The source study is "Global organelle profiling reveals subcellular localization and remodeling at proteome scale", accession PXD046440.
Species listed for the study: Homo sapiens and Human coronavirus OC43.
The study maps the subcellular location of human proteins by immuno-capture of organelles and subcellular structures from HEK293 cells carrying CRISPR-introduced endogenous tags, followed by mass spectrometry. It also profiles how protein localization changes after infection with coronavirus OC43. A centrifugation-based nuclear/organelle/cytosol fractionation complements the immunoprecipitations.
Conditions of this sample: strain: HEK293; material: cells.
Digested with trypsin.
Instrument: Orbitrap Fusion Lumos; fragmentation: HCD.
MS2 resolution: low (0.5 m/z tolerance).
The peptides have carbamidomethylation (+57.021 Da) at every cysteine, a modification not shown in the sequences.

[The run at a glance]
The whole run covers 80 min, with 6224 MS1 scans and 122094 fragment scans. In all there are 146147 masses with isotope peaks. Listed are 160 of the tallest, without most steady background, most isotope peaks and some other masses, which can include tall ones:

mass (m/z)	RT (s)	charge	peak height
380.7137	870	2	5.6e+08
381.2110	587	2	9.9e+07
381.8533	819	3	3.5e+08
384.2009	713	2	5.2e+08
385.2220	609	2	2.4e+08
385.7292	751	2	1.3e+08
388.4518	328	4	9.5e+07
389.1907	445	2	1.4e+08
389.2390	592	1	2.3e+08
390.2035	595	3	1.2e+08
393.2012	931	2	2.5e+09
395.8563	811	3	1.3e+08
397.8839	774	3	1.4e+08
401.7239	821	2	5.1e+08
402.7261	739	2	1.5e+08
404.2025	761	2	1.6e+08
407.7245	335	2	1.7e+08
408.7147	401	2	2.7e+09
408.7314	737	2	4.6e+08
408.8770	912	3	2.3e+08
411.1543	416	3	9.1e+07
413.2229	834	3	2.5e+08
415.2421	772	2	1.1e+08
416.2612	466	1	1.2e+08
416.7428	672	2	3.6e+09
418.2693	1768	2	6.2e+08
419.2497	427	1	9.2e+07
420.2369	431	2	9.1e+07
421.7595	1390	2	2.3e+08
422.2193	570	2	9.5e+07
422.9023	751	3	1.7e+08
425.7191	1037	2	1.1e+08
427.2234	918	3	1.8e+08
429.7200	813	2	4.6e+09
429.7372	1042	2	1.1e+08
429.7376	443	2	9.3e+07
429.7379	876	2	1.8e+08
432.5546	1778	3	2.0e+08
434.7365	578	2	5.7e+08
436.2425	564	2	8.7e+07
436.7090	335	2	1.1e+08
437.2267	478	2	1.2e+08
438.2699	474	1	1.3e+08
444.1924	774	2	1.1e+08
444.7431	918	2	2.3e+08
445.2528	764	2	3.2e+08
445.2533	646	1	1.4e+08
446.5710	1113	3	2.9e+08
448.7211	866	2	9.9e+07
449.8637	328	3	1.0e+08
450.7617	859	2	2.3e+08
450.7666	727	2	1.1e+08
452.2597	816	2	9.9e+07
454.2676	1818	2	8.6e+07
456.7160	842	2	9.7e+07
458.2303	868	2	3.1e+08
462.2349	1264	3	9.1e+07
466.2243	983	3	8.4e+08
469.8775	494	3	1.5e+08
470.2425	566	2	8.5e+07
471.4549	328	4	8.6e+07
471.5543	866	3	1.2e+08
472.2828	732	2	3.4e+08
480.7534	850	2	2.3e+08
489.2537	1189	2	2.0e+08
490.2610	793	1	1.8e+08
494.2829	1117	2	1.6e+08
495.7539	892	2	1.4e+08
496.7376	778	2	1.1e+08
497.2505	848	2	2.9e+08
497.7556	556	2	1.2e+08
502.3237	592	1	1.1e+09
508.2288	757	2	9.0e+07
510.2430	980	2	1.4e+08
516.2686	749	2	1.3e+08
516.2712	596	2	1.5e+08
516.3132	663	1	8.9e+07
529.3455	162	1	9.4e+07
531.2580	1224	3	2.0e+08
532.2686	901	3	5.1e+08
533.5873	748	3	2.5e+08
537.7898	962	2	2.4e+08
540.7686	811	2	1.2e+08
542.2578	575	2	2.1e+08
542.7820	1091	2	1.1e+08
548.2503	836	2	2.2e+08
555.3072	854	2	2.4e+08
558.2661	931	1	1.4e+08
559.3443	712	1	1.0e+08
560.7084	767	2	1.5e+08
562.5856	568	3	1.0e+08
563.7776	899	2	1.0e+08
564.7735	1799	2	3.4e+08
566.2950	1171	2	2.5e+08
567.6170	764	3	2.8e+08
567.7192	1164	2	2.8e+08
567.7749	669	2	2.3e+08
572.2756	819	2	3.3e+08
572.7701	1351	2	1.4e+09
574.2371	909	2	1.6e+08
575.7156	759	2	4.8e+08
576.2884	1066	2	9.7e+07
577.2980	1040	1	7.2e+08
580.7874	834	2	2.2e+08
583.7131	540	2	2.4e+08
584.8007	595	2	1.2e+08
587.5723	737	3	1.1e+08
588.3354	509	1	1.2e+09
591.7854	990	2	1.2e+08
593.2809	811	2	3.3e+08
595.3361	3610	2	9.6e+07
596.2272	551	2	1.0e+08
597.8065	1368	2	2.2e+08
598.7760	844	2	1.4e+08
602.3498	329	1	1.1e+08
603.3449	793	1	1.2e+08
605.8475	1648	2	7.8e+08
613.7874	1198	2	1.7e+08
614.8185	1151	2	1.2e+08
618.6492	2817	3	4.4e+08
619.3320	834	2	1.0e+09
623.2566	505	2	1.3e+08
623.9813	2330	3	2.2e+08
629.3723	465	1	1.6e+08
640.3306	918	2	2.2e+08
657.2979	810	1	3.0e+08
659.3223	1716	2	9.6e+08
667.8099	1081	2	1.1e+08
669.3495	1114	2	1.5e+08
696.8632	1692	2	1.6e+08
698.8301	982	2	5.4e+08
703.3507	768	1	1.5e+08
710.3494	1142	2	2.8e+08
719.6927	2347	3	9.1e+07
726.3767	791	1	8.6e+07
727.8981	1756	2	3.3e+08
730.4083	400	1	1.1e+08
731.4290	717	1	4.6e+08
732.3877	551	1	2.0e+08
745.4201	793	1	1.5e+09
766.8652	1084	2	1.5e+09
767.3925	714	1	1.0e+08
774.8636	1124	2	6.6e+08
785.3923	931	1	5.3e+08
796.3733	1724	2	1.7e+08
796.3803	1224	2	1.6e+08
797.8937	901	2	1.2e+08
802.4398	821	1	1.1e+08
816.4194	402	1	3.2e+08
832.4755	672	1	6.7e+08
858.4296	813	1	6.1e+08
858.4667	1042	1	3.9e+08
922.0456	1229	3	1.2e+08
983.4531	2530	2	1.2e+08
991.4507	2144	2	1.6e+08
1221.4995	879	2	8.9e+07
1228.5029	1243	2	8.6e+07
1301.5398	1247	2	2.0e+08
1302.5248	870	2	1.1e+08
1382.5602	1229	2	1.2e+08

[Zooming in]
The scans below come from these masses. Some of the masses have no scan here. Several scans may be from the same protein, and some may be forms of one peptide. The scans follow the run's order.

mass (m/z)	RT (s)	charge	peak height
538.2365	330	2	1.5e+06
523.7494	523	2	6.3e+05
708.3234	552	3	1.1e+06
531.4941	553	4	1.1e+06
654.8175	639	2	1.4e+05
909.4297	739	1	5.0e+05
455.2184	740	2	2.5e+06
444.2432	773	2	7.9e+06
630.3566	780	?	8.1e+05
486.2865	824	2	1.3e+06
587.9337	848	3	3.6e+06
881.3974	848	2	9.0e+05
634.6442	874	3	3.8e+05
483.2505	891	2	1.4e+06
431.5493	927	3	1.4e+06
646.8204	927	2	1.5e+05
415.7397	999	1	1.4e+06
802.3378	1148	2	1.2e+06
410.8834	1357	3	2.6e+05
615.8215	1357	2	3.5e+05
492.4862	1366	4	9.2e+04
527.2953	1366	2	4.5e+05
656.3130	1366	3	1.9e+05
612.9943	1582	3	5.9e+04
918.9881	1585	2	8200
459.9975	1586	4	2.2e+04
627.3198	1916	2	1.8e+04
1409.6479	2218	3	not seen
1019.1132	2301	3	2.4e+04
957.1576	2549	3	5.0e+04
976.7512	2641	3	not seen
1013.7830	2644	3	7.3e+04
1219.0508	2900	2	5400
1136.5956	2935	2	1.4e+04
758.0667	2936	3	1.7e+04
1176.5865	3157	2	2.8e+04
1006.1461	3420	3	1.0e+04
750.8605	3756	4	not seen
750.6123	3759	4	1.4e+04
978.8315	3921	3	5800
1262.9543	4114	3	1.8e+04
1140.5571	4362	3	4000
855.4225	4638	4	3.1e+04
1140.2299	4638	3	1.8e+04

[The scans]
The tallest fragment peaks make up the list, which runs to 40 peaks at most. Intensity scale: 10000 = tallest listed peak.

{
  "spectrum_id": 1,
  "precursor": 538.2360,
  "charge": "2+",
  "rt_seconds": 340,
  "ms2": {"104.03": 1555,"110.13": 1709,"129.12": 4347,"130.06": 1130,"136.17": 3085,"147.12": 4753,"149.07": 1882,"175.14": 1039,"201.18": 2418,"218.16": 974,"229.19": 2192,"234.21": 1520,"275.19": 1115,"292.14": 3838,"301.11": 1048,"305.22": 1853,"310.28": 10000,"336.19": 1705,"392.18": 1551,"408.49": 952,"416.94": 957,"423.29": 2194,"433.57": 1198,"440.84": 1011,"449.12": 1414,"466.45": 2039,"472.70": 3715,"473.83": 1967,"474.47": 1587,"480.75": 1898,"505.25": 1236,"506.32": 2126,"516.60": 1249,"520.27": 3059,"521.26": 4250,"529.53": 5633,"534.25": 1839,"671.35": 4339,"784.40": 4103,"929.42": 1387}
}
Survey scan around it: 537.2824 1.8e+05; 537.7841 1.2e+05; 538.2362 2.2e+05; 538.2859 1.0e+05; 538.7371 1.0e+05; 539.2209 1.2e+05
Peptide call: MCIHNDGTK
Estimated confidence: confident
Source protein: Volume-regulated anion channel subunit LRRC8C (LRRC8C, Q8TDW0)
Interpreted peaks:
y1	147.12
y3	305.22
y5	534.25
y6	671.35
y6++	336.19
y7	784.40
y8++	472.70
b2	292.14
b8	929.42
y1-H2O	129.12
parent-H2O++	529.53
imm(H)	110.13

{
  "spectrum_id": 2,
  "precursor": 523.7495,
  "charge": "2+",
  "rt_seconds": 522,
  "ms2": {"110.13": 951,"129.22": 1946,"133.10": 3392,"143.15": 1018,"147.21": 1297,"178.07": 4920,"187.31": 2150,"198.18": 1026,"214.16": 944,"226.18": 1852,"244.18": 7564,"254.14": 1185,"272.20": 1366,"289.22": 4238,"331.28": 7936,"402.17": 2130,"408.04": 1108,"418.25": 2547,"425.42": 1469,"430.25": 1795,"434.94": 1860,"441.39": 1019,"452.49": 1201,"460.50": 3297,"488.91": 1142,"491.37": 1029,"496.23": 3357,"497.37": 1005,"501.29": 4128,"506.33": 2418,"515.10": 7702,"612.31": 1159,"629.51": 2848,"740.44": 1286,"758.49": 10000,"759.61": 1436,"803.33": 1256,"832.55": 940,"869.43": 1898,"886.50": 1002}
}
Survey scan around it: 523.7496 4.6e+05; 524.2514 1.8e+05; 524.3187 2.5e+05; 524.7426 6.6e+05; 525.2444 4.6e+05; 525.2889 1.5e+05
Peptide call: CQEQAVSPK
Estimated confidence: confident
Source protein: RAB6-interacting golgin (GORAB, Q5T7V8)
Interpreted peaks:
y1	147.21
y2	244.18
y3	331.28
y4	430.25
y5	501.29
y6	629.51
y7	758.49
y8	886.50
b2	289.22
b3	418.25
b7	803.33
y1-H2O	129.22
y2-H2O	226.18
y7-H2O	740.44
y8-H2O++	434.94
b2-NH3	272.20
a1	133.10
parent-H2O++	515.10
y7 13C	759.61

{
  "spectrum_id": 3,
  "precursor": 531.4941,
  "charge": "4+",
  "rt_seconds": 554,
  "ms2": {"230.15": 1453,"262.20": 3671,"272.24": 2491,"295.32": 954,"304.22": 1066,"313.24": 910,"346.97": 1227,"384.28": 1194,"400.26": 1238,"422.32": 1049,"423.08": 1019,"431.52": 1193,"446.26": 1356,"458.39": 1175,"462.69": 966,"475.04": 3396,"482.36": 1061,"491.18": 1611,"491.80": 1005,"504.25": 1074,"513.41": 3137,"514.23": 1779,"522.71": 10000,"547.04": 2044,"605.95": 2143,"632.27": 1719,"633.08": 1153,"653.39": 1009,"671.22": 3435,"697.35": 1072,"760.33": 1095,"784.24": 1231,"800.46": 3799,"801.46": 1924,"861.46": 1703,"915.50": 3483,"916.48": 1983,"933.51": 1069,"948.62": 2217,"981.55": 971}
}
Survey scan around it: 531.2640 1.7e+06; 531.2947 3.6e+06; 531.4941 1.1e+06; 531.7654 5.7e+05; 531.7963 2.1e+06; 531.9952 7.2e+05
Peptide call: M[+15.9949]EHEQIETQGQVNHNGQK
Estimated confidence: probable
Source protein: ADP-ribosylation factor-like protein 13B (ARL13B, Q3SXY8)
Interpreted peaks:
y4	446.26
y6	697.35
y8++	462.69
y9	981.55
y9++	491.18
y11++	605.95
b4++	272.24
b5	671.22
b6	784.24

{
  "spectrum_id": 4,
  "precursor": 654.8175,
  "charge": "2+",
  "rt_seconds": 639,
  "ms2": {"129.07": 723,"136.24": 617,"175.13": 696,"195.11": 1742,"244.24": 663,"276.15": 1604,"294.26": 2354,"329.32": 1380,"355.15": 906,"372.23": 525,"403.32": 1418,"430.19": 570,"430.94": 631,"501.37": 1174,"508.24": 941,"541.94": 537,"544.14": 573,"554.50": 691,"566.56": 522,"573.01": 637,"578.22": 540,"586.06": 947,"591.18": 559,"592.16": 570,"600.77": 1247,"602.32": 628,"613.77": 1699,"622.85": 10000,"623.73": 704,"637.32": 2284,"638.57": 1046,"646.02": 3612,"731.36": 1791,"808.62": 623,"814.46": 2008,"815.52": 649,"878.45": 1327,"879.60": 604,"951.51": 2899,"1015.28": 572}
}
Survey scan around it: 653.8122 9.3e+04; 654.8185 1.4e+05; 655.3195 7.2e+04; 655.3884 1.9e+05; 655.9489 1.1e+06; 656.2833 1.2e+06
Peptide call: HGVHM[+15.9949]MVATPGR
Estimated confidence: probable
Source protein: Probable ATP-dependent RNA helicase DDX41 (DDX41, Q9UJV9)
Interpreted peaks:
y1	175.13
y3	329.32
y4	430.19
y5	501.37
y7	731.36
y8	878.45
y9++	508.24
b2	195.11
b3	294.26
b5	578.22
b6++	355.15
b3-H2O	276.15
a4	403.32
parent-H2O++	646.02
y8 13C	879.60

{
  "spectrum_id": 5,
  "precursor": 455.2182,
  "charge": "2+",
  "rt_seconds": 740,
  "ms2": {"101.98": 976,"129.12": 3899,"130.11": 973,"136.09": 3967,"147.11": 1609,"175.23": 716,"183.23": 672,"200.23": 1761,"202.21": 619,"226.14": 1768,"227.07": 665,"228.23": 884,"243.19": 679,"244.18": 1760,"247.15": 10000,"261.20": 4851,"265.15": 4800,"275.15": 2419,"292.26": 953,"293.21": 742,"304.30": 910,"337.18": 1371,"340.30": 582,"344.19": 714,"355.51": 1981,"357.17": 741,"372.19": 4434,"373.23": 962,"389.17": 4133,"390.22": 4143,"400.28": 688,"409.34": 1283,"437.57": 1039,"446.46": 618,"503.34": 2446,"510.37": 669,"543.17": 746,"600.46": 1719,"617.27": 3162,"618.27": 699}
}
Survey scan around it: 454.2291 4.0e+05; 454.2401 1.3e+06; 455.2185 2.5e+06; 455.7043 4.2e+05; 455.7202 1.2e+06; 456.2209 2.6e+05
Peptide call: EYNIENK
Estimated confidence: confident
Source protein: Isoform 4 of Inhibitor of nuclear factor kappa-B kinase-interacting protein (IKBIP, Q70UQ0-4)
Interpreted peaks:
y1	147.11
y2	261.20
y3	390.22
y4	503.34
y5	617.27
y1-H2O	129.12
y2-NH3	244.18
y3-H2O	372.19
b2-H2O	275.15
b3-H2O	389.17
a1	101.98
a2	265.15
parent-H2O++	446.46
imm(Y)	136.09
y5 13C	618.27

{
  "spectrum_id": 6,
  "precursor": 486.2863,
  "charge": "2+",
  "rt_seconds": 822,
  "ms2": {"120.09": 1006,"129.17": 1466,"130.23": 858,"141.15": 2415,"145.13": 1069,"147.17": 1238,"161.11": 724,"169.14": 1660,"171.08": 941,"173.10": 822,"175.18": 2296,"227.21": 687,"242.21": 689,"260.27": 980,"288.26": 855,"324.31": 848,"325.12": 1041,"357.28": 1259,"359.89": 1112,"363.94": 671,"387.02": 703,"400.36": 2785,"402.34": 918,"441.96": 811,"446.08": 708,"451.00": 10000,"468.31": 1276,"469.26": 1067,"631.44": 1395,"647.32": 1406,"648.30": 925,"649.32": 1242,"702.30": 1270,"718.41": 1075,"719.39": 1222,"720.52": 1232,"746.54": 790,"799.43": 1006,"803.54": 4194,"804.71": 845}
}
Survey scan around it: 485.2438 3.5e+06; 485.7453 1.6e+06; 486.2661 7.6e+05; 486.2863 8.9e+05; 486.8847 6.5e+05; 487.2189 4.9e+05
Peptide call: APGGGFKPIK
Estimated confidence: confident
Source protein: SH2 domain-containing adapter protein B (SHB, Q15464)
Interpreted peaks:
y1	147.17
y2	260.27
y3	357.28
y7	746.54
y8	803.54
y8++	402.34
y9++	451.00
b2	169.14
y1-H2O	129.17
y2-H2O	242.21
a2	141.15
imm(F)	120.09
y8 13C	804.71

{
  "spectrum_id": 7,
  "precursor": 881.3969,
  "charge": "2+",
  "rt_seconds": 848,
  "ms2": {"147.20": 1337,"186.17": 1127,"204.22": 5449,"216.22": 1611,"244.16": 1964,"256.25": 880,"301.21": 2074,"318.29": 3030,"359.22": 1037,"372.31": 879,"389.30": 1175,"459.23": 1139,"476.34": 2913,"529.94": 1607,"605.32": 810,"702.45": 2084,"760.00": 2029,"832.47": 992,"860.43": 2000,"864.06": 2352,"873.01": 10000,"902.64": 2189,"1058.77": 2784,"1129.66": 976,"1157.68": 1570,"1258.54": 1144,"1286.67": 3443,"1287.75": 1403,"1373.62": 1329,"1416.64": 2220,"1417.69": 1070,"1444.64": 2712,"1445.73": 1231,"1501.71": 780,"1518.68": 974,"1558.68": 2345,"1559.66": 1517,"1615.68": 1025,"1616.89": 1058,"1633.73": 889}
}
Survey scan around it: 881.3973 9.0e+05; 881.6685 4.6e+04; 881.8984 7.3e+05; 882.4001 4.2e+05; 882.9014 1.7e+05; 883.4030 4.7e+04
Peptide call: NEDETDRPSLESANGK
Estimated confidence: confident
Source protein: ADP-ribosylation factor-like protein 13B (ARL13B, Q3SXY8)
Interpreted peaks:
y1	147.20
y2	204.22
y3	318.29
y4	389.30
y5	476.34
y6	605.32
y9	902.64
y10	1058.77
y10++	529.94
y13++	702.45
y14	1518.68
y14++	760.00
b2	244.16
b3	359.22
b7	860.43
b10	1157.68
b11	1286.67
b12	1373.62
b13	1444.64
b14	1558.68
b15	1615.68
y2-H2O	186.17
y3-NH3	301.21
y4-NH3	372.31
y5-NH3	459.23
y14-NH3	1501.71
a2	216.22
a7	832.47
b11 13C	1287.75
b13 13C	1445.73
b14 13C	1559.66

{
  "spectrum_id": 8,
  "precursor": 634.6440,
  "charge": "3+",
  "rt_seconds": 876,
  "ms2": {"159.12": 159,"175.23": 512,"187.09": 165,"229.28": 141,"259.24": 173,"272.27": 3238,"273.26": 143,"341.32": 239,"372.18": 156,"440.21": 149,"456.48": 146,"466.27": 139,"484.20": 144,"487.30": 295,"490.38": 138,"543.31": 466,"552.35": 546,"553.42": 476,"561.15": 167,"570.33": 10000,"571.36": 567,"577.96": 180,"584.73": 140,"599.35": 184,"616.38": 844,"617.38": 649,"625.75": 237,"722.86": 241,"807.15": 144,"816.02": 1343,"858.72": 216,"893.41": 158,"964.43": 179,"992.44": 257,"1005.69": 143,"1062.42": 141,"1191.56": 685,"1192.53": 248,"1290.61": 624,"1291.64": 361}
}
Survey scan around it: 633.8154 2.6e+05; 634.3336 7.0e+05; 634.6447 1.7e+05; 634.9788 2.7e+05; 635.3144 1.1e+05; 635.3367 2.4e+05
Peptide call: GESDTDRTTVEVKPDPR
Estimated confidence: confident
Source protein: Dyslexia-associated protein KIAA0319-like protein (KIAA0319L, Q8IZA0)
Interpreted peaks:
y1	175.23
y2	272.27
y15++	858.72
b11	1191.56
b12	1290.61
b15++	816.02
b11 13C	1192.53
b12 13C	1291.64

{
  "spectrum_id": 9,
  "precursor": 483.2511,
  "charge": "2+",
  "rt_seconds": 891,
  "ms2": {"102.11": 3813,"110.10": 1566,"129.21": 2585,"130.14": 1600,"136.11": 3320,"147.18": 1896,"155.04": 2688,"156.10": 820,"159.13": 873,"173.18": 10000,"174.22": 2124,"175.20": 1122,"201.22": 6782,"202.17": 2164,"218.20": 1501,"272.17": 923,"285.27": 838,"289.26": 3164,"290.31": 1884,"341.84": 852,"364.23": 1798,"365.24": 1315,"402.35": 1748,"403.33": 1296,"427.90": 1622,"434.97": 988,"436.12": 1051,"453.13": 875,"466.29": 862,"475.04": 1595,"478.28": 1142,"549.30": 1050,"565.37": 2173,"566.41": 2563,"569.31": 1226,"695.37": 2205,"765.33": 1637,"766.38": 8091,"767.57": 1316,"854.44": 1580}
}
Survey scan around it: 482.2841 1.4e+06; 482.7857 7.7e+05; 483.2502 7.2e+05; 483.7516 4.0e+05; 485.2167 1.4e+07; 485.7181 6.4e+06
Peptide call: AEAEYIAAK
Estimated confidence: confident
Source protein: RAB6-interacting golgin (GORAB, Q5T7V8)
Interpreted peaks:
y1	147.18
y2	218.20
y3	289.26
y4	402.35
y5	565.37
y7	765.33
b2	201.22
b3	272.17
y1-H2O	129.21
a2	173.18
imm(Y)	136.11

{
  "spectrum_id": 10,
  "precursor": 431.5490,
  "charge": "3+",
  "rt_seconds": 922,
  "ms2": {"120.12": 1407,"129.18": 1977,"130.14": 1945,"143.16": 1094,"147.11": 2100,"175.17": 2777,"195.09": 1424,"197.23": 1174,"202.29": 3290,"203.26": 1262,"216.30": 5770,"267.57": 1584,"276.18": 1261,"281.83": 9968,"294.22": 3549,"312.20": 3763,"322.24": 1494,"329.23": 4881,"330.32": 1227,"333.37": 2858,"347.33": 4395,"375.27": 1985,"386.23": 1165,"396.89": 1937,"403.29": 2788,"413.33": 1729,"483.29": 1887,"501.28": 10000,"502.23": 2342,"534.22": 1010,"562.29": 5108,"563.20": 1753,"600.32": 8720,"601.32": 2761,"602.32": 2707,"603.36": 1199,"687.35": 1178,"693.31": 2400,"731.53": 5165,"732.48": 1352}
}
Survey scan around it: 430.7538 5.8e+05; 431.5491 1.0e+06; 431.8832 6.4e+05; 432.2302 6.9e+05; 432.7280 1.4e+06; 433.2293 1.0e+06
Relative to scan 4, the neutral mass is about 16.00 Da lighter. Recurring here: that scan's b2, b3, y1, y3, y5 and y7. Moved by the same mass, divided by the ion's charge: scan 4's b5 to 562.29, b6++ to 347.33.
Peptide call: HGVHMMVATPGR
Estimated confidence: confident
Source protein: Probable ATP-dependent RNA helicase DDX41 (DDX41, Q9UJV9)
Interpreted peaks:
y1	175.17
y3	329.23
y5	501.28
y6	600.32
y7	731.53
y11+++	386.23
b2	195.09
b3	294.22
b4++	216.30
b5	562.29
b5++	281.83
b6	693.31
b6++	347.33
b7++	396.89
y3-NH3	312.20
b3-H2O	276.18
a4	403.29
b4-H2O or y4-NH3	413.33
y5 13C	502.23
b5 13C	563.20
y6 13C	601.32
y7 13C	732.48

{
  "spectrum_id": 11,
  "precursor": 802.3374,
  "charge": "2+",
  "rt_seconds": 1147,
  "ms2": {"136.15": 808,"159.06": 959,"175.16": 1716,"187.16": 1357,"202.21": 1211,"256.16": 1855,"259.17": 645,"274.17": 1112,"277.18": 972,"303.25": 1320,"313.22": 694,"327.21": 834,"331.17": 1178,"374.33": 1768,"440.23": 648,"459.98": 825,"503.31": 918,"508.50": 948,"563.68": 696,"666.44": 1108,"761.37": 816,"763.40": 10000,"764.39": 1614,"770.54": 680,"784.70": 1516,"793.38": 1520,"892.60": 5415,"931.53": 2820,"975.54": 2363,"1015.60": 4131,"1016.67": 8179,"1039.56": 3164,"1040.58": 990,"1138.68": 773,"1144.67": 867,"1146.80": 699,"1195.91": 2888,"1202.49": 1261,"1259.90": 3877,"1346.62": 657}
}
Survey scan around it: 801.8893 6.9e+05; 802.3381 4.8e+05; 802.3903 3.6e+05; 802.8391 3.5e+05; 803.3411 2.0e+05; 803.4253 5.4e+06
Peptide call: GESAGYM[+15.9949]EPYEAQR
Estimated confidence: confident
Source protein: SH2 domain-containing adapter protein B (SHB, Q15464)
Interpreted peaks:
y1	175.16
y2	303.25
y3	374.33
y4	503.31
y5	666.44
y6	763.40
y7	892.60
y8	1039.56
b2	187.16
b3	274.17
b3-H2O	256.16
b4-H2O	327.21
a2	159.06
y9 or a11	1202.49
parent-H2O++	793.38
imm(Y)	136.15
y6 13C	764.39
y8 13C	1040.58

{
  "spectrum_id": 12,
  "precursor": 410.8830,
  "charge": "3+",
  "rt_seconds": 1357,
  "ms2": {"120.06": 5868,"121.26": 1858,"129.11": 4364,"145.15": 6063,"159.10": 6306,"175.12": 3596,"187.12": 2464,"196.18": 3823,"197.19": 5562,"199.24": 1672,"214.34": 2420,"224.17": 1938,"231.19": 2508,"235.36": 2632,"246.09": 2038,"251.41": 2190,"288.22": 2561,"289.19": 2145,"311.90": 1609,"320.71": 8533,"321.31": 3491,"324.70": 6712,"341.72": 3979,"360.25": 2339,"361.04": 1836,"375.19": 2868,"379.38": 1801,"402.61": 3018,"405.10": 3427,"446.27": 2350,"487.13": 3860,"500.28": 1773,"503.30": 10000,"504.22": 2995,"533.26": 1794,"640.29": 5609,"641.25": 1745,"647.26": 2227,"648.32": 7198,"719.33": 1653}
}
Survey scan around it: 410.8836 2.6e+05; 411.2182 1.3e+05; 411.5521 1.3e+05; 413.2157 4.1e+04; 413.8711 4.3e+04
Peptide call: QIWYHGAISR
Estimated confidence: confident
Source protein: SH2 domain-containing adapter protein B (SHB, Q15464)
Interpreted peaks:
y1	175.12
y3	375.19
y4	446.27
y5	503.30
y6	640.29
y6++	320.71
y7++	402.61
b2-H2O	224.17
parent-H2O+++	405.10
imm(W)	159.10
y5 13C	504.22
y6 13C	641.25

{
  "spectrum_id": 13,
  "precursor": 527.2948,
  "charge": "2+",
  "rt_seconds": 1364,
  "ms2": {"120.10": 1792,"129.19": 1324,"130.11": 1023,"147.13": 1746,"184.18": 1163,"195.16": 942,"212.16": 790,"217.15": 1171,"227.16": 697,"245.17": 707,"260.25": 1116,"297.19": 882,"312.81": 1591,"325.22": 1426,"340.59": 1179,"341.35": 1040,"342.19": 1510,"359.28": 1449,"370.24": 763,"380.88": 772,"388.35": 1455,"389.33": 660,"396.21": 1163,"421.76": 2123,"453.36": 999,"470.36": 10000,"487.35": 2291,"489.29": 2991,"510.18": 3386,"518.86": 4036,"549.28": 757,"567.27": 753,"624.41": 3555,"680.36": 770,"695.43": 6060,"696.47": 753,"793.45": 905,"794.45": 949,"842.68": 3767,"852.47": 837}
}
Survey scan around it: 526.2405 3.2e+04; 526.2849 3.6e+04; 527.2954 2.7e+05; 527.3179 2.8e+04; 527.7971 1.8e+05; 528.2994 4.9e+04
Peptide call: NPFAHVQLK
Estimated confidence: confident
Source protein: BAR/IMD domain-containing adapter protein 2 (BAIAP2, Q9UQB8)
Interpreted peaks:
y1	147.13
y2	260.25
y3	388.35
y4	487.35
y5	624.41
y5++	312.81
y6	695.43
y7	842.68
y7++	421.76
y8++	470.36
b2	212.16
b3	359.28
b5	567.27
b7	794.45
y1-H2O	129.19
y3-H2O	370.24
b2-NH3	195.16
b3-NH3	342.19
b5-H2O	549.28
a2	184.18
imm(F)	120.10
y6 13C	696.47

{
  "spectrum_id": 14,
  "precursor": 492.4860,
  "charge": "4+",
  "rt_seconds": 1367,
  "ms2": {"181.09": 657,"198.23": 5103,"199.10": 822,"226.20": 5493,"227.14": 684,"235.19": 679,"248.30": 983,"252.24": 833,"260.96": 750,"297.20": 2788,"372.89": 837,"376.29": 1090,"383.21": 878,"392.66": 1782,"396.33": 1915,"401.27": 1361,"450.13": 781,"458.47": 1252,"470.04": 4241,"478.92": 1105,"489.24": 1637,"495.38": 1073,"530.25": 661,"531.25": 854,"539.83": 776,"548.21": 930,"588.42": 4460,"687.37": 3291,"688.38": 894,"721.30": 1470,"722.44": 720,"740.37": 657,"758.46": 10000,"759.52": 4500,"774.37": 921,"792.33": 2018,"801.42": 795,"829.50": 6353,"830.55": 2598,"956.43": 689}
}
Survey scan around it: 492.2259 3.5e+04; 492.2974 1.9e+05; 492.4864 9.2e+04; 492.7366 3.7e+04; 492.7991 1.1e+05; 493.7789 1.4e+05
Peptide call: ERDFEDPYNGPGSSLRK
Estimated confidence: confident
Source protein: SH2 domain-containing adapter protein B (SHB, Q15464)
Interpreted peaks:
y4++	252.24
y7++	372.89
y8	801.42
y9++	458.47
y10++	539.83
y11++	588.42
b4	548.21
b6	792.33
b3-H2O	383.21
b4-H2O	530.25
b6-H2O	774.37
b3 or y8++	401.27

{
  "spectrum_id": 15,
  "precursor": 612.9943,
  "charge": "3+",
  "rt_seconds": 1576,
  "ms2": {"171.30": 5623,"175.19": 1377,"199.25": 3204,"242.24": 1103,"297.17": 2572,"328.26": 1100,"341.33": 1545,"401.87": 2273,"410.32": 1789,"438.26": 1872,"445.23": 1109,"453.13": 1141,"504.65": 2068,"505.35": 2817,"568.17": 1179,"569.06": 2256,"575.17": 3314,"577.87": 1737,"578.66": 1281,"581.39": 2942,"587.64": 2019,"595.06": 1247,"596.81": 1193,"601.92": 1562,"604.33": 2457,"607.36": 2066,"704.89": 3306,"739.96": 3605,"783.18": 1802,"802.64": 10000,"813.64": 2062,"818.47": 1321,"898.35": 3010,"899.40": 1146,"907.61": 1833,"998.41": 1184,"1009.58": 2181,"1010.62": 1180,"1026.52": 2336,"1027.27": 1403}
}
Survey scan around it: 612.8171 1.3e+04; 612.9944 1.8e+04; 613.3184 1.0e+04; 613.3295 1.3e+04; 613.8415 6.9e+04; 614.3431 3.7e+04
Peptide call: NPFAHVQLKPTVTNDR
Estimated confidence: confident
Source protein: BAR/IMD domain-containing adapter protein 2 (BAIAP2, Q9UQB8)
Interpreted peaks:
y1	175.19
y4	505.35
y5	604.33
y7	802.64
y7++	401.87
y12++	704.89
y13++	739.96
y14++	813.64
y15+++	575.17
b8	907.61
b3-H2O	341.33
b12+++ or b8-H2O++	445.23
parent-H2O+++	607.36

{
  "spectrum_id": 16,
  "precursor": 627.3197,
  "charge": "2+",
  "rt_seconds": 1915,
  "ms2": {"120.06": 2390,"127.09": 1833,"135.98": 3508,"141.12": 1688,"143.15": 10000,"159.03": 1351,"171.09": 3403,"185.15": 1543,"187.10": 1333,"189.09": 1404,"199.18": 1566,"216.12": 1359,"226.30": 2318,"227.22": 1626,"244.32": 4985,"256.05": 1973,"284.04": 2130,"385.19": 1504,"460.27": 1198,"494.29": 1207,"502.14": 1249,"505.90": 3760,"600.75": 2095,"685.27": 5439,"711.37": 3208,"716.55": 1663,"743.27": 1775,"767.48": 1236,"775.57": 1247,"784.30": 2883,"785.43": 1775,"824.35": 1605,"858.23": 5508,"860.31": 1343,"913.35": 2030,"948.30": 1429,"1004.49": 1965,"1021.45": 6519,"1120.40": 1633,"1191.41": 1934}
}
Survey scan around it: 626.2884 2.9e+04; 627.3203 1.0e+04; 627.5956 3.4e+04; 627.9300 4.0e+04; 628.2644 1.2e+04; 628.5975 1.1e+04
Peptide call: GEGPEVDVNLPK
Estimated confidence: probable
Source protein: Neuroblast differentiation-associated protein AHNAK (AHNAK, Q09666)
Interpreted peaks:
y6	685.27
y7	784.30
y8	913.35
y9++	505.90
b2	187.10
a2	159.03
a3	216.12
y2 or b3	244.32
y7 13C	785.43

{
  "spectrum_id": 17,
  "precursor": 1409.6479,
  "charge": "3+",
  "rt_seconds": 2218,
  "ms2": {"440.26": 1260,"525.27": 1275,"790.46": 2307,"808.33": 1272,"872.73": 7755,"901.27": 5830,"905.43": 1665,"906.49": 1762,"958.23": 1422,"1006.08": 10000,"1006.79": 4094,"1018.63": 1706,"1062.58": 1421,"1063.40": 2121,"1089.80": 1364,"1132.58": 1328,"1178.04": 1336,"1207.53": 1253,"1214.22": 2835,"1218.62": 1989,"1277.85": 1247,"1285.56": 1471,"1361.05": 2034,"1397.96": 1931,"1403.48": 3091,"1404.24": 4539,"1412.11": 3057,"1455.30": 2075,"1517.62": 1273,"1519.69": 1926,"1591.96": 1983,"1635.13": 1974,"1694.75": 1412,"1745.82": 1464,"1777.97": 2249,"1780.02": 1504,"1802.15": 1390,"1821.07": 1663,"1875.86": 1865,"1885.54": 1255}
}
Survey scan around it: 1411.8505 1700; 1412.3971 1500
Peptide call: GAAEEEQQDSGSEPR[+0.9840]GDEDDIPLGPQSNVSLLDQHQHLK
Estimated confidence: unlikely
Alternatives: GAAEEEQQDSGSEPRGDEDDIPLGPQ[+0.9840]SNVSLLDQHQHLK (unlikely)
Too few site-determining ions to place the modification firmly.
Source protein: Probable ATP-dependent RNA helicase DDX41 (DDX41, Q9UJV9), if the peptide is right
Interpreted peaks for the leading candidate:
y4	525.27
y6	790.46
y7	905.43
y8	1018.63
y10	1218.62
y16++	901.27
y18++	1006.08
y19++	1062.58
y21++	1178.04
y26++	1455.30
y27++	1519.69
y29++	1591.96
y30++	1635.13
y33++	1821.07
y34++	1885.54
b9	958.23
b23++	1214.22
b36+++	1277.85
b5-H2O	440.26
y15++ or b17++	872.73
b38+++ or y37-H2O+++	1361.05
parent-H2O+++	1403.48

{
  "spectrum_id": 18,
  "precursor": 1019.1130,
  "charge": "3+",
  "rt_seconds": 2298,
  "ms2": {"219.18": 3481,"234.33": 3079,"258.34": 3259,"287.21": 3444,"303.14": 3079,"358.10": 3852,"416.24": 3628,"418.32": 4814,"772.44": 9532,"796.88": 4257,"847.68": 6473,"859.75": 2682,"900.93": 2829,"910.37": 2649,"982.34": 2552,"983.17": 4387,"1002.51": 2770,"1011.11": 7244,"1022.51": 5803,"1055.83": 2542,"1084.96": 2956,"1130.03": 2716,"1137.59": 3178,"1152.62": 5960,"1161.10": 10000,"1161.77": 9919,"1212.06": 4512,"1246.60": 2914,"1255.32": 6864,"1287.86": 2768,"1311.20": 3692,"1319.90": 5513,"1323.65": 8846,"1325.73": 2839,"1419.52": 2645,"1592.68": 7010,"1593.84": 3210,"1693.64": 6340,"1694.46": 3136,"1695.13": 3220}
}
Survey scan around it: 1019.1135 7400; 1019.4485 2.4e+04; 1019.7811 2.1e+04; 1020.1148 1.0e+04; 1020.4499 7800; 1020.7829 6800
Peptide call: MSAQESTPIM[+15.9949]NGVTGPDGEDYSPWADRK
Estimated confidence: confident
Source protein: BAR/IMD domain-containing adapter protein 2 (BAIAP2, Q9UQB8)
Interpreted peaks:
y2	303.14
y3	418.32
y6	772.44
y8	1022.51
y9	1137.59
y11	1323.65
y14	1592.68
y14++	796.88
y15++	847.68
y18++	982.34
y19++	1055.83
y21++	1161.10
y23++	1255.32
y26++	1419.52
b2	219.18
y24++ or b25++	1319.90
y14 13C	1593.84

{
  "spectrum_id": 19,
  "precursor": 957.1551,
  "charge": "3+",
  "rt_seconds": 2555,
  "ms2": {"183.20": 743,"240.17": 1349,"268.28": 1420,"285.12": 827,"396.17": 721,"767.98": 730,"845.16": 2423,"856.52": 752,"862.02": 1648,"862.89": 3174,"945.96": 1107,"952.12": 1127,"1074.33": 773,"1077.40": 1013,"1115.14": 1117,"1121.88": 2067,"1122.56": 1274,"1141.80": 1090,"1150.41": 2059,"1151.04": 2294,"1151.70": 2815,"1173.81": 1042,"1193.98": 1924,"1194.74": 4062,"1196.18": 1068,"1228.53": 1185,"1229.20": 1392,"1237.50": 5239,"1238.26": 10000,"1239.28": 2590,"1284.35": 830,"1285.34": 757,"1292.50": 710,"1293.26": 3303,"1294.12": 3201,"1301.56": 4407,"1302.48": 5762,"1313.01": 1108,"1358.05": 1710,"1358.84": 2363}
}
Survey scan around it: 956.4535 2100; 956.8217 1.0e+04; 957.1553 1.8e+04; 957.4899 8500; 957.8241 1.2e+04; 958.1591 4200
Peptide call: GPIQSSGPTIQDYLN[+0.9840]RPRPTWEEVK
Estimated confidence: likely
Alternatives: GPIQSSGPTIQ[+0.9840]DYLNRPRPTWEEVK (unlikely)
Too few site-determining ions to place the modification firmly.
Source protein: Protein FAM133B (FAM133B, Q5BKY9), if the peptide is right
Interpreted peaks for the leading candidate:
y13++	845.16
y18++	1121.88
y19++	1151.04
y20++	1193.98
y21++	1237.50
y22++	1301.56
y23++	1358.05
b3	268.28
b23++	1313.01
y21-H2O++	1228.53
y22-H2O++	1292.50
a3	240.17
y9 or y19-H2O++	1141.80

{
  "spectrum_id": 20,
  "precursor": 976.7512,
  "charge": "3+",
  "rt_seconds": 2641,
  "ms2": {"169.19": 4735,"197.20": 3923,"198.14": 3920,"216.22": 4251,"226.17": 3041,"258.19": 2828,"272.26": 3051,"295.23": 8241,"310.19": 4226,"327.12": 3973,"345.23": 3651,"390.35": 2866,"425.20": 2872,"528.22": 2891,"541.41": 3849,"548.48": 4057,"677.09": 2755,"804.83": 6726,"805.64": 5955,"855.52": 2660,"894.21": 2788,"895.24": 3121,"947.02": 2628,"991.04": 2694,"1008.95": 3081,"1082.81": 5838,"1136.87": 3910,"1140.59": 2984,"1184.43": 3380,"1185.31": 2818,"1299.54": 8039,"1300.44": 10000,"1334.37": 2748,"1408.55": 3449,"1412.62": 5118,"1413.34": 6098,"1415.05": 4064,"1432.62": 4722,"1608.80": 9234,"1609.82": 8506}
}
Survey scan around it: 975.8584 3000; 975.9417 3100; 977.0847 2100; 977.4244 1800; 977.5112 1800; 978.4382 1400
Peptide call: MSAQESTPIM[+15.9949]NGVTGPDGEDYSPWADR via the M+1 peak
Estimated confidence: unlikely
Alternatives: MSAQESTPIM[+15.9949]N[+0.9840]GVTGPDGEDYSPWADR (unlikely); M[+15.9949]SAQESTPIMNGVTGPDGEDYSPWADR via the M+1 peak (unlikely)
Source protein: BAR/IMD domain-containing adapter protein 2 (BAIAP2, Q9UQB8), if the peptide is right
Interpreted peaks for the leading candidate:
y7	894.21
b18++	895.24
a4	390.35

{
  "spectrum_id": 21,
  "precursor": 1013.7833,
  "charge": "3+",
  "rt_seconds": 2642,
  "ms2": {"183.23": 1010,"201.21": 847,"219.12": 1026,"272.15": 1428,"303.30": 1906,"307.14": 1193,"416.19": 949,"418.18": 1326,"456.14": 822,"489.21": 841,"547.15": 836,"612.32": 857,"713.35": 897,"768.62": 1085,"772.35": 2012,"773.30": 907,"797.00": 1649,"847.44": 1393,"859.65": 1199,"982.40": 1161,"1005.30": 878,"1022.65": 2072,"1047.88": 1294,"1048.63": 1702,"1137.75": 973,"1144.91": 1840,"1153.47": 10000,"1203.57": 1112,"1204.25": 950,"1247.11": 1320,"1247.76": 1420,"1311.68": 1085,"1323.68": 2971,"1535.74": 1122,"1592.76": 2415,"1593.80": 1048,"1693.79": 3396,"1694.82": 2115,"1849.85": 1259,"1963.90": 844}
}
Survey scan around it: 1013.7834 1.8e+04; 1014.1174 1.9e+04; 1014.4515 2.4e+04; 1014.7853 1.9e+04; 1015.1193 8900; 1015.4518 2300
Compared with scan 18, this peptide measures about 15.99 Da lighter. Recurring here: that scan's y6, y8, y9, y11, y14, y14++, y15++ and y18++. Shifted by that mass, divided by the ion's charge: scan 18's y19++ to 1047.88, y21++ to 1153.47, y23++ to 1247.11.
Peptide call: MSAQESTPIMNGVTGPDGEDYSPWADRK
Estimated confidence: confident
Source protein: BAR/IMD domain-containing adapter protein 2 (BAIAP2, Q9UQB8)
Interpreted peaks:
y2	303.30
y4	489.21
y6	772.35
y7	859.65
y8	1022.65
y9	1137.75
y11	1323.68
y13	1535.74
y13++	768.62
y14	1592.76
y14++	797.00
y15	1693.79
y15++	847.44
y17	1849.85
y18	1963.90
y18++	982.40
y19++	1047.88
y21++	1153.47
y22++	1203.57
y23++	1247.11
b2	219.12
b5	547.15
b2-H2O	201.21
b3-H2O	272.15
b4 or y3	418.18
y24++ or b25++	1311.68
y6 13C	773.30
y14 13C	1593.80
y15 13C	1694.82

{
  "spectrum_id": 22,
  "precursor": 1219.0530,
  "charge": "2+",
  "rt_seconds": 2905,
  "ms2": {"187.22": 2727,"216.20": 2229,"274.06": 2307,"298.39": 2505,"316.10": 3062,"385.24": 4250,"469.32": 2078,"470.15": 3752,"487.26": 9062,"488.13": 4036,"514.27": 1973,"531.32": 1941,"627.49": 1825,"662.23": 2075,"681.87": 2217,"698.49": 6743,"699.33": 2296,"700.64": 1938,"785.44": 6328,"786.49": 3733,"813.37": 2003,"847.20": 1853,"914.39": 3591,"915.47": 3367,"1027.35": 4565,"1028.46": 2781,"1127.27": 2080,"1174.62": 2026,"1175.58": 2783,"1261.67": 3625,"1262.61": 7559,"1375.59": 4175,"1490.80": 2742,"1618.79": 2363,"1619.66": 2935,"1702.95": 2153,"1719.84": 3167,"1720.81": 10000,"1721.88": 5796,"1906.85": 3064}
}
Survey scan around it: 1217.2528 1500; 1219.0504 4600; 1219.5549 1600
Peptide call: SQEGESVTEDISFLESPNPENK via the M+1 peak
Estimated confidence: possible
Source protein: Protein sel-1 homolog 1 (SEL1L, Q9UBV2), if the peptide is right
Interpreted peaks:
y4	487.26
y6	698.49
y7	785.44
y8	914.39
y9	1027.35
y10	1174.62
y11	1261.67
y14	1618.79
y15	1719.84
b2	216.20
b5	531.32
b11	1175.58
b12	1262.61
y4-H2O	469.32
b4-NH3	385.24
b5-NH3	514.27
b16-H2O	1720.81
y4 13C	488.13
y7 13C	786.49
y9 13C	1028.46
y14 13C	1619.66
b16-H2O 13C	1721.88

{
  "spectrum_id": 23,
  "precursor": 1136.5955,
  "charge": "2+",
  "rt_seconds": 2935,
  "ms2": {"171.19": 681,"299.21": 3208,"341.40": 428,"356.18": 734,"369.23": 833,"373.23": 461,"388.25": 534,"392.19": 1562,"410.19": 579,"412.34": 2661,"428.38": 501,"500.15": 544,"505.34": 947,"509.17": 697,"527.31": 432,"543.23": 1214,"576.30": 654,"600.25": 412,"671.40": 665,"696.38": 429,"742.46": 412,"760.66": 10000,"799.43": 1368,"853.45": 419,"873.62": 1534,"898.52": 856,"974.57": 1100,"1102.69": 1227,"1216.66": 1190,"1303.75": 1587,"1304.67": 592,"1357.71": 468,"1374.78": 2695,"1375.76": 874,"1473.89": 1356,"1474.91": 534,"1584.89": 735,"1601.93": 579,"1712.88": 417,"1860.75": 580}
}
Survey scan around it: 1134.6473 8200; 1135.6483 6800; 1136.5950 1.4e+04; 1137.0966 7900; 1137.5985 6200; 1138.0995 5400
Peptide call: AVQLMQQVASNGATLPSALSASK
Estimated confidence: confident
Source protein: BAR/IMD domain-containing adapter protein 2 (BAIAP2, Q9UQB8)
Interpreted peaks:
y4	392.19
y5	505.34
y6	576.30
y8	760.66
y9	873.62
y10	974.57
y12	1102.69
y13	1216.66
y14	1303.75
y15	1374.78
y16	1473.89
y17	1601.93
b2	171.19
b3	299.21
b4	412.34
b5	543.23
b6	671.40
b7	799.43
b8	898.52
y8-H2O	742.46
y15-NH3	1357.71
y17-NH3	1584.89
y18-NH3	1712.88
y14 13C	1304.67
y15 13C	1375.76
y16 13C	1474.91

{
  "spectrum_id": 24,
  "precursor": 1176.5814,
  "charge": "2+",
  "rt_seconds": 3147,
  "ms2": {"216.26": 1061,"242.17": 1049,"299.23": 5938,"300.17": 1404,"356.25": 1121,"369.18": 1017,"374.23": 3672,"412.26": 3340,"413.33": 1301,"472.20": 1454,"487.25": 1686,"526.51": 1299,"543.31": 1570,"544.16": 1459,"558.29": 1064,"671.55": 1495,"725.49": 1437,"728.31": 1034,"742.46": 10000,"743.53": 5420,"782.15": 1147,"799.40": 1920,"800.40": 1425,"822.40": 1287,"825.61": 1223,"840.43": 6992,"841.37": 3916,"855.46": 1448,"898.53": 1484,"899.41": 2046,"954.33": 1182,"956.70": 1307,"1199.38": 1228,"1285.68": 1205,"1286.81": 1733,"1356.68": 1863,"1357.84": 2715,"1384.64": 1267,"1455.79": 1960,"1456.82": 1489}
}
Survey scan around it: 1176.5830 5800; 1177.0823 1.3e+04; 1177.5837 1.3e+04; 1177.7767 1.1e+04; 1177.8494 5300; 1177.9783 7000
Against scan 23, the neutral mass is about 79.97 Da heavier. Shared peaks include scan 23's b3, b4, b5, b6, b7 and b8. Shifted by that mass: scan 23's y4 to 472.20, y8 to 840.43.
Peptide call: AVQLMQQVASNGATLPSALSAS[+79.9663]K
Estimated confidence: likely
Alternatives: AVQLMQQVASNGATLPSALS[+79.9663]ASK (unlikely)
Too few site-determining ions to place the modification firmly.
Source protein: BAR/IMD domain-containing adapter protein 2 (BAIAP2, Q9UQB8)
Interpreted peaks for the leading candidate:
y4	472.20
y8	840.43
b3	299.23
b4	412.26
b5	543.31
b6	671.55
b7	799.40
b8	898.53
y2-H3PO4	216.26
y4-H3PO4	374.23
y5-H3PO4	487.25
y6-H3PO4	558.29
y8-H3PO4	742.46
y8-H2O	822.40
y9-H3PO4	855.46
y10-H3PO4	956.70
y14-H3PO4	1285.68
y15-H3PO4	1356.68
y16-H3PO4	1455.79
b4 13C	413.33
y8-H3PO4 13C	743.53
y8 13C	841.37
y16-H3PO4 13C	1456.82

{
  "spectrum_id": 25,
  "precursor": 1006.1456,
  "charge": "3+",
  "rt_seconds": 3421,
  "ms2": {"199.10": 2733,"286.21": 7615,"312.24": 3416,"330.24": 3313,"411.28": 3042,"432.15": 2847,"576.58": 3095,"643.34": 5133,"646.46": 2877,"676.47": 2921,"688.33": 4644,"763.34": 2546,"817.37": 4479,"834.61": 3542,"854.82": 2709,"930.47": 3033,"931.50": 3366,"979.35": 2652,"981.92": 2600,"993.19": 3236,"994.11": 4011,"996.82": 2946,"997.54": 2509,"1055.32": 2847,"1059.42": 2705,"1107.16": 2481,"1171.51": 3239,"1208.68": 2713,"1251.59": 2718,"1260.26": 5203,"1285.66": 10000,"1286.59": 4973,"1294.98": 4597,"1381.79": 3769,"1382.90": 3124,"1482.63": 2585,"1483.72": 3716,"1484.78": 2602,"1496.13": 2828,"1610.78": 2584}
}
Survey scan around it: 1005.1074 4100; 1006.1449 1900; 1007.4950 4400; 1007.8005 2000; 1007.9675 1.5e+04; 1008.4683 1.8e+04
Peptide call: GLDFPAIQHVINYDM[+15.9949]PEEIENYVHR via the M+1 peak
Estimated confidence: possible
Alternatives: GLDFPAIQHVIN[+0.9840]YDM[+15.9949]PEEIENYVHR (unlikely); GLDFPAIQ[+0.9840]HVINYDM[+15.9949]PEEIENYVHR (unlikely)
Source protein: Probable ATP-dependent RNA helicase DDX41 (DDX41, Q9UJV9)
Interpreted peaks for the leading candidate:
y2	312.24
y3	411.28
y5	688.33
y6	817.37
y7	930.47
y8	1059.42
y10	1285.66
y10++	643.34
b3	286.21
b17++ or b9	979.35
y10 13C	1286.59

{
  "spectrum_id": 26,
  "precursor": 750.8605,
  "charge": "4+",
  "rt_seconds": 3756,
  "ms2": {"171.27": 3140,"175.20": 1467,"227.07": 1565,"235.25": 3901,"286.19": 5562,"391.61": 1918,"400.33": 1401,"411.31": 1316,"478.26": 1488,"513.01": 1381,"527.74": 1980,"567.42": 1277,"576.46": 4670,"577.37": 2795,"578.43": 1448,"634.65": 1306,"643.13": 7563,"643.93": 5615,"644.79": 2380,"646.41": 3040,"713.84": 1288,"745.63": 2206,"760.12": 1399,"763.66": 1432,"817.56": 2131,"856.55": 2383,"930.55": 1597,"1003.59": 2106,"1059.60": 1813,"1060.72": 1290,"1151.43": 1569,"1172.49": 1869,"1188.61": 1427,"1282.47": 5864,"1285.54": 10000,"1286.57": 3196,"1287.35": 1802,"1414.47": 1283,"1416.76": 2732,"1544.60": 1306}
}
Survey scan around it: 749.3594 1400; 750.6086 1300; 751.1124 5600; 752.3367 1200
Peptide call: GLDFPAIQHVINYDMPEEIENYVHR via the M+1 peak
Estimated confidence: unlikely
Alternatives: GLDFPAIQHVIN[+0.9840]YDMPEEIENYVHR (unlikely); GLDFPAIQ[+0.9840]HVINYDMPEEIENYVHR (unlikely)
Source protein: Probable ATP-dependent RNA helicase DDX41 (DDX41, Q9UJV9)
Interpreted peaks for the leading candidate:
y1	175.20
y3	411.31
y6	817.56
y7	930.55
y8	1059.60
y9	1188.61
y10	1285.54
y11	1416.76
y21+++	856.55
b2	171.27
b3	286.19
y8 13C	1060.72
y10 13C	1286.57

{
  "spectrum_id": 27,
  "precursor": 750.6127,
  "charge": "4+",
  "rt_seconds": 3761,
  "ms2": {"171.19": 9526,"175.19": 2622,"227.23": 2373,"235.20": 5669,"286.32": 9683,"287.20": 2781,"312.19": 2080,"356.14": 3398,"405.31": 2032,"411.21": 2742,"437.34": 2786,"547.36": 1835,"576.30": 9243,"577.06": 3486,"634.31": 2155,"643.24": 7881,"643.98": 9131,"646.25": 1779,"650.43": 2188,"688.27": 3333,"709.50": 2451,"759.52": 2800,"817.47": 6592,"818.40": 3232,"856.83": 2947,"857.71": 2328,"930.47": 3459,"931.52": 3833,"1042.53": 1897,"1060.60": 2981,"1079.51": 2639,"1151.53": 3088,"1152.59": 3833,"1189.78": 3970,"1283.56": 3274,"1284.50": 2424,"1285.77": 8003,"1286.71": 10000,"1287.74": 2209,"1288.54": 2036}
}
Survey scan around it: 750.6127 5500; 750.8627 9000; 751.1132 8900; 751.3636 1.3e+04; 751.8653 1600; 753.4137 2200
Peptide call: GLDFPAIQHVINYDMPEEIENYVHR
Estimated confidence: confident
Source protein: Probable ATP-dependent RNA helicase DDX41 (DDX41, Q9UJV9)
Interpreted peaks:
y1	175.19
y2	312.19
y3	411.21
y5	688.27
y6	817.47
y7	930.47
y10	1285.77
y17++	1079.51
y21+++	856.83
b2	171.19
b3	286.32
y8-NH3	1042.53
b10-H2O	1060.60
a4	405.31
y6 13C	818.40

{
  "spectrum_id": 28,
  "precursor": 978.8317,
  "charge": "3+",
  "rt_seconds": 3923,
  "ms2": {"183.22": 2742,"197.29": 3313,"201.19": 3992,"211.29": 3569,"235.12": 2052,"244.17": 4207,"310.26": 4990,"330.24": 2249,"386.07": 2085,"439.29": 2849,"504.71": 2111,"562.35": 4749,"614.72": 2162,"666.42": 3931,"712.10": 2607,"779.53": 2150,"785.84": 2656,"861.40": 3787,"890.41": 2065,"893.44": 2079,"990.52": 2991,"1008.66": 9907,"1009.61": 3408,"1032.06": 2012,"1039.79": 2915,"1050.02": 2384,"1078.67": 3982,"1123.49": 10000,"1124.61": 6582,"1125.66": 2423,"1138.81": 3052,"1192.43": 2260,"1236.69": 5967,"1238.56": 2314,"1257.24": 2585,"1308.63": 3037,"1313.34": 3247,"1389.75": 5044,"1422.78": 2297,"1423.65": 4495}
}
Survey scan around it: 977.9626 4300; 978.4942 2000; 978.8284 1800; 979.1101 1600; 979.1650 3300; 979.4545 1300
Peptide call: IPVIENLGATLDQ[+0.9840]FDAIDFSDNEIRK
Estimated confidence: unlikely
Alternatives: IPVIENLGATLDQFDAIDFSDN[+0.9840]EIRK (unlikely)
Too few site-determining ions to place the modification firmly.
Source protein: U2 small nuclear ribonucleoprotein A' (SNRPA1, P09661), if the peptide is right
Interpreted peaks for the leading candidate:
y5++	330.24
y7	861.40
y9	1123.49
y9++	562.35
y12	1422.78
y12++	712.10
y13++	785.84
y18++	1050.02
y19++	1078.67
y21++	1192.43
y23++	1313.34
b2	211.29
b3	310.26
b6	666.42
b7	779.53
b21++	1138.81
a2	183.22
y8++ or b10++	504.71
y8-H2O or b10-H2O	990.52
b10 or y8	1008.66
y10 or b12	1236.69
y9 13C	1124.61

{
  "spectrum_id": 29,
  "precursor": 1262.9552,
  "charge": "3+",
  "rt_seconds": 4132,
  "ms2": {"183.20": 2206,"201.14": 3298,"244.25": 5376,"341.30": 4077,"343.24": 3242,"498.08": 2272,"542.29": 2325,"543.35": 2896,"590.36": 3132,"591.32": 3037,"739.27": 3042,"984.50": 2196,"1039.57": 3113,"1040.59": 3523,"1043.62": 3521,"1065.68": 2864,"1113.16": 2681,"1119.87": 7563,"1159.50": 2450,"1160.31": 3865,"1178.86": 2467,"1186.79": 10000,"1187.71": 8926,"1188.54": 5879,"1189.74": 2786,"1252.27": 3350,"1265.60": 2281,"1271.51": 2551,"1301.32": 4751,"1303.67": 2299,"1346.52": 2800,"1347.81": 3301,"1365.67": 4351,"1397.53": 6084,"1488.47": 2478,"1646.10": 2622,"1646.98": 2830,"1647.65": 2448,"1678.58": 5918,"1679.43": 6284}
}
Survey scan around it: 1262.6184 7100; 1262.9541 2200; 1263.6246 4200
Peptide call: no peptide assigned

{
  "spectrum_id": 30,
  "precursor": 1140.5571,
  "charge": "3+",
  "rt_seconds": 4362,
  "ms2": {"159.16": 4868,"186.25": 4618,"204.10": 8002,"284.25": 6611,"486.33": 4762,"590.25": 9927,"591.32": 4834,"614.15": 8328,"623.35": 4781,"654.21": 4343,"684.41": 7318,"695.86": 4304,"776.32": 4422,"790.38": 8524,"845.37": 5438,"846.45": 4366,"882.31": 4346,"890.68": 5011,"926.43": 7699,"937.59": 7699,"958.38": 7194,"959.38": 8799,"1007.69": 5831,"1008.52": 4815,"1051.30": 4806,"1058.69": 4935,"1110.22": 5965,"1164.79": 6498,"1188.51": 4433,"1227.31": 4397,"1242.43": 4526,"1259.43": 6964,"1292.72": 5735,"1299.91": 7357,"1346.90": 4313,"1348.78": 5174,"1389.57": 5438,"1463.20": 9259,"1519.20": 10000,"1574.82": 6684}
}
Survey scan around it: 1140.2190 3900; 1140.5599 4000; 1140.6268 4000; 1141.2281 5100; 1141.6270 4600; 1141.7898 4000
Peptide call: N[+0.9840]HDHEVLLANTFCVEAYLQNLFSLSQLDK
Estimated confidence: possible
Alternatives: NHDHEVLLAN[+0.9840]TFCVEAYLQNLFSLSQLDK (unlikely); NHDHEVLLANTFCVEAYLQNLFSLSQLDK via the M+1 peak (unlikely)
Source protein: Complex I assembly factor ACAD9, mitochondrial (ACAD9, Q9H845), if the peptide is right
Interpreted peaks for the leading candidate:
y5	590.25
y7	790.38
y8	937.59
y10	1164.79
y11	1292.72
b8	959.38
b11++	623.35
b16++	926.43
b21++	1242.43
y5 13C	591.32

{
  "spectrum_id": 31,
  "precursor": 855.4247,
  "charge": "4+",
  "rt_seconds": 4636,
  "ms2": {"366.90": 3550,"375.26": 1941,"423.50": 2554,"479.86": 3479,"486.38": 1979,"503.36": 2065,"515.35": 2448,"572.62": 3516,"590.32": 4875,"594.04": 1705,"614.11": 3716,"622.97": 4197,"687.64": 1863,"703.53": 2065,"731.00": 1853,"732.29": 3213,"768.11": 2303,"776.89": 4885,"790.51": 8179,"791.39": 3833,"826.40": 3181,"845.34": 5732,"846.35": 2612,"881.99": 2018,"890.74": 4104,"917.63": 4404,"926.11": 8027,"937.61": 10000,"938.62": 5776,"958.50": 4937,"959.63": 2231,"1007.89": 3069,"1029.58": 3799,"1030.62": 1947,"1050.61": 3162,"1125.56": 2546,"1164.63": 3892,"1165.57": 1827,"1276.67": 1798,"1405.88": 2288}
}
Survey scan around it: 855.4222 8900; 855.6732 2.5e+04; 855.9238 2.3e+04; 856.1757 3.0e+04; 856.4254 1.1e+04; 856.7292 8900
Peptide call: NHDHEVLLANTFCVEAYLQNLFSLSQLDK
Estimated confidence: confident
Source protein: Complex I assembly factor ACAD9, mitochondrial (ACAD9, Q9H845)
Interpreted peaks:
y3	375.26
y4	503.36
y5	590.32
y7	790.51
y8	937.61
y9	1050.61
y10	1164.63
y12	1405.88
b6	732.29
b6++	366.90
b7	845.34
b7++	423.50
b8	958.50
b8++	479.86
b9	1029.58
b9++	515.35
b10++	572.62
b11++	622.97
b15++	890.74
b15+++	594.04
b16++	926.11
b17++	1007.89
b10-H2O	1125.56
y6 or y12++	703.53
y7 13C	791.39
b7 13C	846.35
y8 13C	938.62
b8 13C	959.63
b9 13C	1030.62
y10 13C	1165.57

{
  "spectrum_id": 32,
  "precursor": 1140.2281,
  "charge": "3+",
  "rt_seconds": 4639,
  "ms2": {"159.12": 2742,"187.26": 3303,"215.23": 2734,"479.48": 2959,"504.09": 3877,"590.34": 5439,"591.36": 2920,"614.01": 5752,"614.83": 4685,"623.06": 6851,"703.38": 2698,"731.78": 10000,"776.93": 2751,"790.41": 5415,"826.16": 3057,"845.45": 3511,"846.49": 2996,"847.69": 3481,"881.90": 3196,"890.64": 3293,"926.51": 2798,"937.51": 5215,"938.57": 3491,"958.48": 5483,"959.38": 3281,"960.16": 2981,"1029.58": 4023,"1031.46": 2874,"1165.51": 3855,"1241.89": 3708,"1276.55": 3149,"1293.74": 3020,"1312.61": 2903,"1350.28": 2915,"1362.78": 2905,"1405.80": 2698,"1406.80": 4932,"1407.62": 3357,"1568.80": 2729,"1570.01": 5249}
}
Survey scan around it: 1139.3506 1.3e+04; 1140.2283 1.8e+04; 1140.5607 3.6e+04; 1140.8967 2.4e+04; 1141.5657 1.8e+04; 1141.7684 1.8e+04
The same neutral mass as scan 31, at another charge and at about the same time. Shared peaks include scan 31's b8, b9, b11++, b15++, y5, y7, y8 and y12.
Peptide call: NHDHEVLLANTFCVEAYLQNLFSLSQLDK
Estimated confidence: probable
Source protein: Complex I assembly factor ACAD9, mitochondrial (ACAD9, Q9H845)
Interpreted peaks:
y5	590.34
y6	703.38
y7	790.41
y8	937.51
y12	1405.80
y13	1568.80
b4	504.09
b7	845.45
b8	958.48
b9	1029.58
b11++	623.06
b14++	826.16
b15++	890.64
b21++	1241.89
y8 13C	938.57
b8 13C	959.38

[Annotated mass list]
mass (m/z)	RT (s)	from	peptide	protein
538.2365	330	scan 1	MCIHNDGTK	LRRC8C
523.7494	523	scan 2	CQEQAVSPK	GORAB
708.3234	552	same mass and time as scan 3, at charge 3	M[+15.9949]EHEQIETQGQVNHNGQK	ARL13B
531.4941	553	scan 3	M[+15.9949]EHEQIETQGQVNHNGQK	ARL13B
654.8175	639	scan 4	HGVHM[+15.9949]MVATPGR	DDX41
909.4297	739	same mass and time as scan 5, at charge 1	EYNIENK	IKBIP
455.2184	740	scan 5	EYNIENK	IKBIP
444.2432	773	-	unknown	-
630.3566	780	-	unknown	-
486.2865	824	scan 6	APGGGFKPIK	SHB
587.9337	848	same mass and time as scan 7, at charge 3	NEDETDRPSLESANGK	ARL13B
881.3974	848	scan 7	NEDETDRPSLESANGK	ARL13B
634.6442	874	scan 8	GESDTDRTTVEVKPDPR	KIAA0319L
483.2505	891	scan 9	AEAEYIAAK	GORAB
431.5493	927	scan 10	HGVHMMVATPGR	DDX41
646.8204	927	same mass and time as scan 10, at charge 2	HGVHMMVATPGR	DDX41
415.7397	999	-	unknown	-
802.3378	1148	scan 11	GESAGYM[+15.9949]EPYEAQR	SHB
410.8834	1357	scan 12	QIWYHGAISR	SHB
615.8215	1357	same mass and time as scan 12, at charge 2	QIWYHGAISR	SHB
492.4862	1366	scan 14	ERDFEDPYNGPGSSLRK	SHB
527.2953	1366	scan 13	NPFAHVQLK	BAIAP2
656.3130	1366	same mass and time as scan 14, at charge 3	ERDFEDPYNGPGSSLRK	SHB
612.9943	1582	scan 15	NPFAHVQLKPTVTNDR	BAIAP2
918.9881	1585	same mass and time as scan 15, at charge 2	NPFAHVQLKPTVTNDR	BAIAP2
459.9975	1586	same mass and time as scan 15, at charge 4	NPFAHVQLKPTVTNDR	BAIAP2
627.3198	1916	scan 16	GEGPEVDVNLPK	AHNAK
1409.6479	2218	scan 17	GAAEEEQQDSGSEPR[+0.9840]GDEDDIPLGPQSNVSLLDQHQHLK (only a guess)	DDX41, if the peptide is right
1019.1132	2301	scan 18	MSAQESTPIM[+15.9949]NGVTGPDGEDYSPWADRK	BAIAP2
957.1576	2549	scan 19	GPIQSSGPTIQDYLN[+0.9840]RPRPTWEEVK (uncertain)	FAM133B, if the peptide is right
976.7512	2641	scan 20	MSAQESTPIM[+15.9949]NGVTGPDGEDYSPWADR via the M+1 peak (only a guess)	BAIAP2, if the peptide is right
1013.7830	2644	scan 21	MSAQESTPIMNGVTGPDGEDYSPWADRK	BAIAP2
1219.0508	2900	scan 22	SQEGESVTEDISFLESPNPENK via the M+1 peak (only a guess)	SEL1L, if the peptide is right
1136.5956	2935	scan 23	AVQLMQQVASNGATLPSALSASK	BAIAP2
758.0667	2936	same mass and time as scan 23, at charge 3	AVQLMQQVASNGATLPSALSASK	BAIAP2
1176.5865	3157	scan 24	AVQLMQQVASNGATLPSALSAS[+79.9663]K (site uncertain)	BAIAP2
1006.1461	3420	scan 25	GLDFPAIQHVINYDM[+15.9949]PEEIENYVHR via the M+1 peak (modification uncertain)	DDX41
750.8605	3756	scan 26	GLDFPAIQHVINYDMPEEIENYVHR via the M+1 peak (modification uncertain)	DDX41
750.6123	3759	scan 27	GLDFPAIQHVINYDMPEEIENYVHR	DDX41
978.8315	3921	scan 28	IPVIENLGATLDQ[+0.9840]FDAIDFSDNEIRK (only a guess)	SNRPA1, if the peptide is right
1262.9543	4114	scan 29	unknown	-
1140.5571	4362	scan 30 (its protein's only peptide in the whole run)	N[+0.9840]HDHEVLLANTFCVEAYLQNLFSLSQLDK (uncertain)	ACAD9, if the peptide is right (rests on one peptide)
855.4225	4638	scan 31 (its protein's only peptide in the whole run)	NHDHEVLLANTFCVEAYLQNLFSLSQLDK	ACAD9 (rests on one peptide)
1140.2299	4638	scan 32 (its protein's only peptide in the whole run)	NHDHEVLLANTFCVEAYLQNLFSLSQLDK	ACAD9 (rests on one peptide)

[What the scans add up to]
- Scans 2 and 9: 2 peptides of RAB6-interacting golgin (GORAB, Q5T7V8). These scans cover residues 227-235 and 329-337 of its 369 residues.
- Scans 3 and 7: 2 peptides of ADP-ribosylation factor-like protein 13B (ARL13B, Q3SXY8). These scans cover residues 293-310 and 330-345 of its 428 residues.
- Scans 4, 10, 25, 26 and 27: 2 peptides of Probable ATP-dependent RNA helicase DDX41 (DDX41, Q9UJV9). These scans cover residues 312-323 and 495-519 of its 622 residues. Scan 17 may belong here too.
- Scans 6, 11, 12 and 14: 4 peptides of SH2 domain-containing adapter protein B (SHB, Q15464). These scans cover residues 89-105, 263-276, 376-385 and 408-417 of its 509 residues.
- Scans 13, 15, 18, 21, 23 and 24: 4 peptides of BAR/IMD domain-containing adapter protein 2 (BAIAP2, Q9UQB8). These scans cover residues 240-262, 290-317 and 513-528 of its 552 residues. Scan 20 may belong here too.